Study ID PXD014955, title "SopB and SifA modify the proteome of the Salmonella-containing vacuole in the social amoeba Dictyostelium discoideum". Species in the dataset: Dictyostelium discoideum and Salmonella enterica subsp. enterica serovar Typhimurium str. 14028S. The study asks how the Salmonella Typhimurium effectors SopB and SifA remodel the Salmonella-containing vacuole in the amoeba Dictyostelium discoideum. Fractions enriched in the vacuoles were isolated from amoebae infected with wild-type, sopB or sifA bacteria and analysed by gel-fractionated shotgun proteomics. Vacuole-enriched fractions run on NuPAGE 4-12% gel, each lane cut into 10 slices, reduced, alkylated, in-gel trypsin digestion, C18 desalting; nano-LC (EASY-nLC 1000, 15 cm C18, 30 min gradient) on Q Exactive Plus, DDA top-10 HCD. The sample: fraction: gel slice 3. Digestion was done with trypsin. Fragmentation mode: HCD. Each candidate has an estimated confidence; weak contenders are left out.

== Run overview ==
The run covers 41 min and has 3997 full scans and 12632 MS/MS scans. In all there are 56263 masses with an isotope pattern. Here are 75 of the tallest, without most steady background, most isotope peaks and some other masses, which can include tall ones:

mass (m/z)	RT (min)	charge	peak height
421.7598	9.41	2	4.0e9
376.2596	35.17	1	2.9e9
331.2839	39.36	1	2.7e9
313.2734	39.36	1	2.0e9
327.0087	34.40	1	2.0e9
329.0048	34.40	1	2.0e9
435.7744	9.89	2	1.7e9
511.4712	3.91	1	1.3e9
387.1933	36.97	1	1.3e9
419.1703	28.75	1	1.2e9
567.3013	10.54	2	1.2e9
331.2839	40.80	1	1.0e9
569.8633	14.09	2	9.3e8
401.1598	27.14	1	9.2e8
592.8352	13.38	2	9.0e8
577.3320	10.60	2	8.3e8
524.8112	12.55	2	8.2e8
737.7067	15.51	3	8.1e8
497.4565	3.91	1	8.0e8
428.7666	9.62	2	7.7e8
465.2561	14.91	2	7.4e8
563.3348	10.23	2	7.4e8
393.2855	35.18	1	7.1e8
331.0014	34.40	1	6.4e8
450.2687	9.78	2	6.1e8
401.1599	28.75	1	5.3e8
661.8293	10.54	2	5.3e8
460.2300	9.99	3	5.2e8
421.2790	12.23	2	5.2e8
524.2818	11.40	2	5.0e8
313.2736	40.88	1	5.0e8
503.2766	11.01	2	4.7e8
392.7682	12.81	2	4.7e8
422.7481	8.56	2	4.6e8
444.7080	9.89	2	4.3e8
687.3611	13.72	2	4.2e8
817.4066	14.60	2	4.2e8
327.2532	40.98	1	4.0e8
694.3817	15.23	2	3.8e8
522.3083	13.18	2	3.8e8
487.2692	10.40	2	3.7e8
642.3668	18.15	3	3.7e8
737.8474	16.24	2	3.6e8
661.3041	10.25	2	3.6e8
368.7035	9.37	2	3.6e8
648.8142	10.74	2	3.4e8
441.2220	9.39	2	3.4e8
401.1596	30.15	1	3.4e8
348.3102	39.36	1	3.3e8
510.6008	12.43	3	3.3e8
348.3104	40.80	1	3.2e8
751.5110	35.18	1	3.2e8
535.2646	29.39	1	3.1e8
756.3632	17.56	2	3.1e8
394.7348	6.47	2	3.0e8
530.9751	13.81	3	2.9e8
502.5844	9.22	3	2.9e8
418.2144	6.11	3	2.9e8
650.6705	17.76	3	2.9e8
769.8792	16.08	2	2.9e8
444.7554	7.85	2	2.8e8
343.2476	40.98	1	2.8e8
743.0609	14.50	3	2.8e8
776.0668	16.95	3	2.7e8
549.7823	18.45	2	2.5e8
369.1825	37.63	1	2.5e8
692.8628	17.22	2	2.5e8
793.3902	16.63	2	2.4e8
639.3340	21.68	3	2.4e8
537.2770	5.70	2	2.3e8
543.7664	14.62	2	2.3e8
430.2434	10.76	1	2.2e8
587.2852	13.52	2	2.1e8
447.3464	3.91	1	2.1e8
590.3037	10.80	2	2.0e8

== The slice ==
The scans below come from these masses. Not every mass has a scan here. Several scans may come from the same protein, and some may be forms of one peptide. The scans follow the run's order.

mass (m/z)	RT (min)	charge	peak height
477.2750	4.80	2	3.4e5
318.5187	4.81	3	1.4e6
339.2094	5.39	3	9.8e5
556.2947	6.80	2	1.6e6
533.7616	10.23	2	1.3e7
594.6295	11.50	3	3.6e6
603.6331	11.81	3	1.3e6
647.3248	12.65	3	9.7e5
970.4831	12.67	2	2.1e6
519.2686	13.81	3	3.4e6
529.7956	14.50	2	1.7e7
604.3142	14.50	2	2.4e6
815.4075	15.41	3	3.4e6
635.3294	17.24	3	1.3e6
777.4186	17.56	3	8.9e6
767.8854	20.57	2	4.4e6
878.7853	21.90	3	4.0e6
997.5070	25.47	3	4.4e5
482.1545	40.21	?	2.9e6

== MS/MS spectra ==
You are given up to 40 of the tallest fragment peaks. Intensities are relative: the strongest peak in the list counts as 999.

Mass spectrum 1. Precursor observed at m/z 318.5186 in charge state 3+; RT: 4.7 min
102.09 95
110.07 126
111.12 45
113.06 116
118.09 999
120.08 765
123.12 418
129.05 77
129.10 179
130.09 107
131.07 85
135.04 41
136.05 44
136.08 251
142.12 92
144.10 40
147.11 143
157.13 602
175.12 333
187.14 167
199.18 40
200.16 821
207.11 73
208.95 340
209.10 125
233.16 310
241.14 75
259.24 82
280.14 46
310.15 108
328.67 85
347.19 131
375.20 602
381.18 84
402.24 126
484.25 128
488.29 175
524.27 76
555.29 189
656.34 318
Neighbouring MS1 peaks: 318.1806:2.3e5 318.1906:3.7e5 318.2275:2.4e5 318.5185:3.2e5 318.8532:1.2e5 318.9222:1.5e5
Annotated peaks:
  157.13 a(2)
  656.34 y(6)
  555.29 y(5)
  129.10 y(1)-H2O
  147.11 y(1)
  347.19 y(3)
  484.25 y(4)
  110.07 Imm-H
  310.15 int TAH
  130.09 y(1)-NH3
  328.67 y(6)++
  381.18 int TAHA
  280.14 int AHA
Putative peptide: AIITAHAEK (confidence 95%)

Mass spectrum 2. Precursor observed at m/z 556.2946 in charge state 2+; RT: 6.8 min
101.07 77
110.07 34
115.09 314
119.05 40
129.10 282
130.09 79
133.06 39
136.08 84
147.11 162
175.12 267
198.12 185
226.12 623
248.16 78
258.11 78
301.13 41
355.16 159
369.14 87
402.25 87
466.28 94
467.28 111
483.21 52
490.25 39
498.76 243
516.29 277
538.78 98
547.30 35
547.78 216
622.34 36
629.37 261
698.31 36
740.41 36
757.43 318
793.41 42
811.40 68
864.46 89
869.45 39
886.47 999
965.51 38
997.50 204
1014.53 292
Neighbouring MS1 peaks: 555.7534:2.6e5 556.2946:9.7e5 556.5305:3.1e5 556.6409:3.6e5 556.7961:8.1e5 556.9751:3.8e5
Annotated peaks:
  886.47 y(7)
  226.12 b(2)
  757.43 y(6)
  1014.53 y(8)
  516.29 y(4)
  175.12 y(1)
  629.37 y(5)
  498.76 y(8)-H2O++
  547.78 precursor-NH3++
  997.50 y(8)-NH3
  198.12 a(2)
  355.16 b(3)
  402.25 y(3)
  258.11 int QE
  101.07 Imm-Q
  869.45 y(7)-NH3
  740.41 y(6)-NH3
Putative peptide: PQEQLNNIR (confidence 99%)

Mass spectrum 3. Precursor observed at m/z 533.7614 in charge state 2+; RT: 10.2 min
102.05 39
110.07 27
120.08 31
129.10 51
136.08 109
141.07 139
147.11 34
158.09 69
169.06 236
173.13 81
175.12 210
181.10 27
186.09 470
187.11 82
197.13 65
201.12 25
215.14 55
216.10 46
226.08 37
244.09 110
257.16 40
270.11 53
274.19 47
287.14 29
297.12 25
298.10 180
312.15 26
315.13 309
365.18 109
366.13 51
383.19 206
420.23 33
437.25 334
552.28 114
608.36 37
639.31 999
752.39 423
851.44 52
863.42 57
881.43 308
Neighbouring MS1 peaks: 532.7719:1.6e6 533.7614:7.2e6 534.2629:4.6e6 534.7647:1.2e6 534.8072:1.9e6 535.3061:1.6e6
Annotated peaks:
  639.31 y(5)
  186.09 b(2)
  752.39 y(6)
  437.25 y(3)
  315.13 b(3)
  881.43 y(7)
  169.06 b(2)-NH3
  175.12 y(1)
  298.10 b(3)-NH3
  552.28 y(4)
  244.09 int NE
  136.08 Imm-Y
  173.13 int IS-CO
  158.09 a(2)
  863.42 y(7)-H2O
  366.13 int SDY
  274.19 y(2)
  216.10 int NE-CO
  257.16 y(2)-NH3
  102.05 Imm-E
  226.08 int NE-H2O
  420.23 y(3)-NH3
  287.14 a(3)
  297.12 b(3)-H2O
  201.12 int IS
Putative peptide: ANEISDYVR (confidence 99%)

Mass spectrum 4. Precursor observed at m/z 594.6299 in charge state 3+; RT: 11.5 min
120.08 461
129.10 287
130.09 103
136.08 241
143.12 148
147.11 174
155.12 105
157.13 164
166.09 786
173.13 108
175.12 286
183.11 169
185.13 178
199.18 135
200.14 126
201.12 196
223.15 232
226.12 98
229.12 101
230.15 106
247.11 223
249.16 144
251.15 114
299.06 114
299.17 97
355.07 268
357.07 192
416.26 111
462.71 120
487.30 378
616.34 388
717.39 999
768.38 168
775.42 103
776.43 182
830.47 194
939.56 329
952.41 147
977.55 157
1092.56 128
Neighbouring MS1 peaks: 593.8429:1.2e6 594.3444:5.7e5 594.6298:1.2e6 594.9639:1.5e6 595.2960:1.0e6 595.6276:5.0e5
Annotated peaks:
  717.39 y(6)
  120.08 Imm-F
  616.34 y(5)
  487.30 y(4)
  175.12 y(1)
  247.11 b(2)
  830.47 y(7)
  183.11 b(2)-CH4SO
  768.38 y(13)++
  977.55 y(8)
  952.41 b(8)
  1092.56 y(9)
  416.26 y(3)
Putative peptide: VM(ox)AEDKDFITEAQIR (confidence 99%)

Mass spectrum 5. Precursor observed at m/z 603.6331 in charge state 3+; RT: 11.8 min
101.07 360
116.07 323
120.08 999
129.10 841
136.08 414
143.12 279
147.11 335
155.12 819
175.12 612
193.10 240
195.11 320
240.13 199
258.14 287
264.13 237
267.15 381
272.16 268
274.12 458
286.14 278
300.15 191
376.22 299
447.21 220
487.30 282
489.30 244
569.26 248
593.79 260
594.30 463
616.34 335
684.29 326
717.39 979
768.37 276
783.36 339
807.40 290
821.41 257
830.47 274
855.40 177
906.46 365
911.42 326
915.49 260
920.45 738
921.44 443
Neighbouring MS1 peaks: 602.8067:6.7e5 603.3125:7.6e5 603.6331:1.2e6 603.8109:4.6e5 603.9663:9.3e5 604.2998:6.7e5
Annotated peaks:
  120.08 Imm-F
  717.39 y(6)
  175.12 y(1)
  274.12 b(2)
  101.07 Imm-Q
  616.34 y(5)
  487.30 y(4)
  830.47 y(7)
Putative peptide: (carb)-VMAEDKDFITEAQIR (confidence 30%)

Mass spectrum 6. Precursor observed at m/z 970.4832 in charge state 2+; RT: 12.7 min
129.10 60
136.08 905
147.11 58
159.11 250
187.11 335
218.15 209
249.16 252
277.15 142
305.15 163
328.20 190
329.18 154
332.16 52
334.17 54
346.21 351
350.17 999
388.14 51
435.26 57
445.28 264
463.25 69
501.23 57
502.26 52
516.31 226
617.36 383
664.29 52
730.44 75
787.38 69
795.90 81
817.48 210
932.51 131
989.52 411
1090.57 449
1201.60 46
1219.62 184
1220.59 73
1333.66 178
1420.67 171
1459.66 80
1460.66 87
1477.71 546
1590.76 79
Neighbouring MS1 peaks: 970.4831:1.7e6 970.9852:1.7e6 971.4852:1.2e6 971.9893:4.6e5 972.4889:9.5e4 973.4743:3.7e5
Annotated peaks:
  350.17 b(3)
  136.08 Imm-Y
  1477.71 y(15)
  1090.57 y(11)
  989.52 y(10)
  617.36 y(6)
  346.21 y(3)
  187.11 b(2)
  445.28 y(4)
  249.16 int YL-CO
  159.11 a(2)
  516.31 y(5)
  817.48 y(8)
  218.15 y(2)
  328.20 y(3)-H2O
  1219.62 y(12)
  1333.66 y(13)
  1420.67 y(14)
  329.18 y(3)-NH3
  277.15 int YL
  932.51 y(9)
  795.90 y(16)++
  730.44 y(7)
  463.25 b(4)
  787.38 y(16)-NH3++
  129.10 y(1)-H2O
  147.11 y(1)
  435.26 a(4)
  334.17 int YLG
  502.26 b(5)-H2O
  332.16 b(3)-H2O
  388.14 int GSNE
  1201.60 y(12)-H2O
Putative peptide: SVYLGSNETGDSITAVQAK (confidence 99%)

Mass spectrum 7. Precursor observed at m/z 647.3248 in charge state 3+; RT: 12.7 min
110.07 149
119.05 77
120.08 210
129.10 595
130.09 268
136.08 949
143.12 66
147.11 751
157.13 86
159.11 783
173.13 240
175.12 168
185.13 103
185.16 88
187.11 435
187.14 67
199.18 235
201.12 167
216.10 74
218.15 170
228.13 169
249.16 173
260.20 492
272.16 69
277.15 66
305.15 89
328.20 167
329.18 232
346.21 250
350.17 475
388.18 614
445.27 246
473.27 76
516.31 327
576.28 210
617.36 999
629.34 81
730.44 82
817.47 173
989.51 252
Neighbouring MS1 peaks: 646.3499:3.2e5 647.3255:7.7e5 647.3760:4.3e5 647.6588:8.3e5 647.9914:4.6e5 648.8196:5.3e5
The same neutral mass as scan 6, at another charge and at about the same time. The peaks in common include scan 6's y(1), y(2), y(3), y(4), y(5), y(6), y(7) and y(8).
Annotated peaks:
  617.36 y(6)
  136.08 Imm-Y
  159.11 a(2)
  147.11 y(1)
  129.10 y(1)-H2O
  350.17 b(3)
  187.11 b(2)
  516.31 y(5)
  130.09 y(1)-NH3
  346.21 y(3)
  445.27 y(4)
  329.18 y(3)-NH3
  249.16 int YL-CO
  817.47 y(8)
  218.15 y(2)
  228.13 int VQ
  201.12 y(2)-NH3
  328.20 y(3)-H2O
  730.44 y(7)
  272.16 int TAV
  277.15 int YL
Putative peptide: SVYLGSNETGDSITAVQAK (confidence 99%)

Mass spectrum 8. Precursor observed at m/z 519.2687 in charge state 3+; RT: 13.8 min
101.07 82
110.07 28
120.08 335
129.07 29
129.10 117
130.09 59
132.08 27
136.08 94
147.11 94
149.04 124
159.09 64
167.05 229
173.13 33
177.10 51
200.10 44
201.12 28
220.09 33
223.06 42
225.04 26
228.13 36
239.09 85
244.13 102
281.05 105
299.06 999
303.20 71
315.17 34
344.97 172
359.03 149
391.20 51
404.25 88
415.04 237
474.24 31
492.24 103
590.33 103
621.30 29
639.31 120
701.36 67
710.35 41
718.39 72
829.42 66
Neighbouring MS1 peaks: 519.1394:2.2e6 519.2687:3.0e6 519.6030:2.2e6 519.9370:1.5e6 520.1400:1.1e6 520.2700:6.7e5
Annotated peaks:
  120.08 Imm-F
  639.31 b(5)
  129.10 y(1)-H2O
  492.24 b(4)
  590.33 y(5)
  244.13 b(2)
  147.11 y(1)
  404.25 y(4)
  101.07 Imm-Q
  718.39 y(6)
  303.20 y(3)
  701.36 y(6)-NH3
  829.42 y(7)-NH3
  159.09 Imm-W
  130.09 y(1)-NH3
  710.35 b(6)
  474.24 b(4)-H2O
  621.30 b(5)-H2O
Putative peptide: KDTFFAQQWTGVK (confidence 98%)

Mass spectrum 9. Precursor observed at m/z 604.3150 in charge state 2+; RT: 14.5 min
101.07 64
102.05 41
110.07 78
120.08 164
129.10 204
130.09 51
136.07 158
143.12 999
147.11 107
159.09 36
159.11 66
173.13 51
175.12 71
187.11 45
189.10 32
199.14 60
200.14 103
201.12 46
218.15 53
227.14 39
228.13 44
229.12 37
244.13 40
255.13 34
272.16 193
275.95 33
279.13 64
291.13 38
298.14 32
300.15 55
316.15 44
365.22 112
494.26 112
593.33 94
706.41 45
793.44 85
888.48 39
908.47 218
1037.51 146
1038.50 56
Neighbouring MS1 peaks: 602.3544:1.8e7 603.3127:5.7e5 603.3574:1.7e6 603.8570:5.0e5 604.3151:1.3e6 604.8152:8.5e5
Annotated peaks:
  143.12 a(1)
  908.47 y(8)
  129.10 y(1)-H2O
  272.16 a(2)
  120.08 Imm-F
  1037.51 y(9)
  365.22 y(3)
  494.26 y(4)
  147.11 y(1)
  200.14 y(2)-H2O
  593.33 y(5)
  793.44 y(7)
  300.15 b(2)
  218.15 y(2)
  130.09 y(1)-NH3
  201.12 y(2)-NH3
  706.41 y(6)
  316.15 int DSL
  102.05 Imm-E
  229.12 int VE
  298.14 int DSL-H2O
Putative peptide: (cam)-IEDSLVEFAK (confidence 85%)

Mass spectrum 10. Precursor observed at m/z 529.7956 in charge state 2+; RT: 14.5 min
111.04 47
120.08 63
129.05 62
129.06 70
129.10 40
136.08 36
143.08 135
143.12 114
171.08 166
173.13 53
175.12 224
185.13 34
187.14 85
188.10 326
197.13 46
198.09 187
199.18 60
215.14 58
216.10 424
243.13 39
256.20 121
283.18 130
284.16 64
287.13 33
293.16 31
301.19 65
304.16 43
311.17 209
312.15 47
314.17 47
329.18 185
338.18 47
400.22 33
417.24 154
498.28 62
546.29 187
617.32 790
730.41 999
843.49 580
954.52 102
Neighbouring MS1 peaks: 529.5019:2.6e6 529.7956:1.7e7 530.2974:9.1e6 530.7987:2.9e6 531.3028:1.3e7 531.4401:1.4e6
Annotated peaks:
  730.41 y(6)
  617.32 y(5)
  843.49 y(7)
  216.10 b(2)
  188.10 a(2)
  175.12 y(1)
  311.17 b(3)-H2O
  546.29 y(4)
  198.09 b(2)-H2O
  329.18 b(3)
  417.24 y(3)
  187.14 int TL-CO
  301.19 a(3)
  215.14 int TL
  314.17 int LAE
  312.15 b(3)-NH3
  197.13 int TL-H2O
  304.16 y(2)
  243.13 int EL
  185.13 int LA
  400.22 y(3)-NH3
  287.13 y(2)-NH3
Putative peptide: NTLLAELER (confidence 99%)

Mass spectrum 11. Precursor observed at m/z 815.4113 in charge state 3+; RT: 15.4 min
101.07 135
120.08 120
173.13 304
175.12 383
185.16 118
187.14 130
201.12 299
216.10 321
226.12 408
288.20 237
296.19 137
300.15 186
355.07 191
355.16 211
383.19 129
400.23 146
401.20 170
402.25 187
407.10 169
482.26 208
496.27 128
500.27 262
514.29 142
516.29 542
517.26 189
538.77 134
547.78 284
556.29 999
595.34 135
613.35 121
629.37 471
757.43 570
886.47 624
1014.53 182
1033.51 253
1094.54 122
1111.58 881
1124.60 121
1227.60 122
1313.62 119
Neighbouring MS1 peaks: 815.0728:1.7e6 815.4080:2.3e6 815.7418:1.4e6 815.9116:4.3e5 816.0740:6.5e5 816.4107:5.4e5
Annotated peaks:
  556.29 y(9)++
  1111.58 y(9)
  886.47 y(7)
  757.43 y(6)
  516.29 y(4)
  629.37 y(5)
  226.12 int PQ
  175.12 y(1)
  216.10 int SQ
  173.13 a(2)
  201.12 b(2)
  547.78 y(9)-NH3++
  500.27 b(5)
  288.20 y(2)
  355.16 int PQE
  482.26 b(5)-H2O
  402.25 y(3)
  300.15 int LDA
  1014.53 y(8)
  401.20 int TLDA
  296.19 b(3)-H2O
  595.34 b(6)-H2O
  101.07 Imm-Q
  613.35 b(6)
Putative peptide: VTLDAISQNTSSDPQEQLNNIR as its M+1 isotope (confidence 98%)

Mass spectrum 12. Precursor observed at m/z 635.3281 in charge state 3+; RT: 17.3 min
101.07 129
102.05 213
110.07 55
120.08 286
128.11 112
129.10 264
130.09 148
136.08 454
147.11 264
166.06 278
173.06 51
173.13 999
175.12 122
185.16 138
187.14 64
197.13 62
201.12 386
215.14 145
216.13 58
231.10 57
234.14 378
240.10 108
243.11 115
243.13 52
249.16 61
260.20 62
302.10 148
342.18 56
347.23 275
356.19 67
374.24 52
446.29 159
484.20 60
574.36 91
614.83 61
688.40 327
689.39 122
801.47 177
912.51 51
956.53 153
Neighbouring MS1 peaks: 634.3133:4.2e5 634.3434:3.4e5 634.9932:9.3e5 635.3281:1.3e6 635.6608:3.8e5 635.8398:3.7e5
Annotated peaks:
  173.13 a(2)
  201.12 b(2)
  234.14 y(2)
  688.40 y(6)
  347.23 y(3)
  129.10 y(1)-H2O
  147.11 y(1)
  102.05 Imm-E
  801.47 y(7)
  446.29 y(4)
  130.09 y(1)-NH3
  302.10 int GDE
  215.14 y(4)-NH3++
  101.07 Imm-Q
  243.11 int NQ
  574.36 y(5)
  356.19 int QLN
  484.20 b(5)-H2O
  216.13 y(2)-H2O
  231.10 int TE
  342.18 int NQV
  243.13 int EL
  912.51 y(8)-NH3
  173.06 int GD
Putative peptide: SIGDELTEEQLNQVISK as its M+1 isotope (confidence 99%)

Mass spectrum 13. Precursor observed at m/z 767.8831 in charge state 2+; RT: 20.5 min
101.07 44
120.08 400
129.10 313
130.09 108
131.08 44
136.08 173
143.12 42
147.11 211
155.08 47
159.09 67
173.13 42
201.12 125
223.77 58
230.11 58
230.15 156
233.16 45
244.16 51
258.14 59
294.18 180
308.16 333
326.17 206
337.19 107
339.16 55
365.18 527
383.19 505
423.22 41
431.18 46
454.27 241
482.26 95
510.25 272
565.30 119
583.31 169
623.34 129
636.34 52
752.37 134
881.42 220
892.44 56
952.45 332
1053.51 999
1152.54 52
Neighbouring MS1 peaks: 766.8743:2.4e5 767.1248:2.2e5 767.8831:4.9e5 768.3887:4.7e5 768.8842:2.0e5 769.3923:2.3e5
Annotated peaks:
  1053.51 y(9)
  365.18 b(4)-H2O
  383.19 b(4)
  120.08 Imm-F
  308.16 b(3)-H2O
  952.45 y(8)
  129.10 y(1)-H2O
  510.25 y(4)
  454.27 a(5)
  881.42 y(7)
  147.11 y(1)
  326.17 b(3)
  294.18 y(2)
  583.31 b(6)
  752.37 y(6)
  623.34 y(5)
  201.12 int VT
  565.30 b(6)-H2O
  130.09 y(1)-NH3
  482.26 b(5)
  258.14 int TGV
  636.34 b(7)-H2O
  431.18 int TAEE
  101.07 Imm-Q
  173.13 int VT-CO
  423.22 y(3)
Putative peptide: (pyro)-QLTGVTAEELSEFK (confidence 99%)

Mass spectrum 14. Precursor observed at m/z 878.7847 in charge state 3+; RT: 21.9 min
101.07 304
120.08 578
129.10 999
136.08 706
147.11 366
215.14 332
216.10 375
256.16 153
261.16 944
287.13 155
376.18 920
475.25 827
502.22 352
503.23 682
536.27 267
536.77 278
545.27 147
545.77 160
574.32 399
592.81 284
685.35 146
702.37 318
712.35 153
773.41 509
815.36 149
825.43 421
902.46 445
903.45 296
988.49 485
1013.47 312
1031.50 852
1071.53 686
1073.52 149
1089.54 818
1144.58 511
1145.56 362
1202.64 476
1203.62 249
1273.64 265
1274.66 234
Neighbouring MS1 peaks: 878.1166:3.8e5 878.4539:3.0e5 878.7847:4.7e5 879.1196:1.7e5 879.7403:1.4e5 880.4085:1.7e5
Annotated peaks:
  129.10 y(1)-H2O
  261.16 y(2)
  376.18 y(3)
  1031.50 y(9)
  475.25 y(4)
  1089.54 b(9)
  136.08 Imm-Y
  1071.53 b(9)-H2O
  1144.58 y(10)
  773.41 y(7)
  988.49 b(8)
  1202.64 b(10)
  902.46 y(8)
  825.43 b(7)
  574.32 y(5)
  216.10 int SQ
  147.11 y(1)
  215.14 int TI
  702.37 y(6)
  1013.47 y(9)-H2O
  101.07 Imm-Q
  592.81 b(10)-H2O++
  536.77 b(9)-H2O++ M+1
  536.27 b(9)-H2O++
  545.77 b(9)++ M+1
  287.13 int ASQ
  712.35 b(6)
  545.27 b(9)++
  685.35 y(6)-NH3
Putative peptide: KPELDELYTIASQLEEAQVVDNK as its M+2 isotope (confidence 99%)

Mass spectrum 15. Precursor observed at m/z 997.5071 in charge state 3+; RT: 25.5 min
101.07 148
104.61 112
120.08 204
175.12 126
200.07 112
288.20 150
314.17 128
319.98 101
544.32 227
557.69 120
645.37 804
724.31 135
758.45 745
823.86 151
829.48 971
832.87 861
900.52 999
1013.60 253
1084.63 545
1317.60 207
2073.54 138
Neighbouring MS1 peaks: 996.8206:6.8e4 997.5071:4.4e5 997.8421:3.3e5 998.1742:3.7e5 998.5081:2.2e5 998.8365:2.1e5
Annotated peaks:
  900.52 y(8)
  829.48 y(7)
  832.87 b(14)++
  645.37 y(5)
  758.45 y(6)
  1084.63 y(10)
  1013.60 y(9)
  544.32 y(4)
  1317.60 b(11)
  120.08 Imm-F
  823.86 b(14)-H2O++
  288.20 y(2)
  101.07 Imm-Q
  724.31 b(12)-NH3++
  314.17 int AEL
  175.12 y(1)
Putative peptide: FDAFLHDQSQQFAELEALAALTQQLR (confidence 90%)

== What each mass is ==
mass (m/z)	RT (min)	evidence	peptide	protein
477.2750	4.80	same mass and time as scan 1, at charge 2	AIITAHAEK	abpA
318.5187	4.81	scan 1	AIITAHAEK	abpA
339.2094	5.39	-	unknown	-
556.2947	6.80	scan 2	PQEQLNNIR	abpA
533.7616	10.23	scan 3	ANEISDYVR	abpA
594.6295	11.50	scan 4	VM(ox)AEDKDFITEAQIR	abpA
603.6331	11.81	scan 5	(carb)-VMAEDKDFITEAQIR (only a guess)	abpA, if the peptide is right
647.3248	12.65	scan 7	SVYLGSNETGDSITAVQAK	abpA
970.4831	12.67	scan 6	SVYLGSNETGDSITAVQAK	abpA
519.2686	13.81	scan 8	KDTFFAQQWTGVK	abpA
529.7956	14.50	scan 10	NTLLAELER	abpA
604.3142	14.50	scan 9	(cam)-IEDSLVEFAK	abpA
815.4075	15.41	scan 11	VTLDAISQNTSSDPQEQLNNIR as its M+1 isotope	abpA
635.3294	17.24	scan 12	SIGDELTEEQLNQVISK as its M+1 isotope	abpA
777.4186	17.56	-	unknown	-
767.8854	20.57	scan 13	(pyro)-QLTGVTAEELSEFK	abpA
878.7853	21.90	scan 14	KPELDELYTIASQLEEAQVVDNK as its M+2 isotope	abpA
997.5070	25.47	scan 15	FDAFLHDQSQQFAELEALAALTQQLR	abpA
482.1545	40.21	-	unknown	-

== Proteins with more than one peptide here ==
- Scans 1, 2, 3, 4, 6, 7, 8, 9, 10, 11, 12, 13, 14 and 15: 13 peptides of Alpha-actinin A (abpA, P05095). These scans cover residues 406-424, 468-480, 488-496, 500-509, 544-569, 625-687, 722-735, 760-776 and 813-827 of its 861 residues. Scan 5 may belong here too.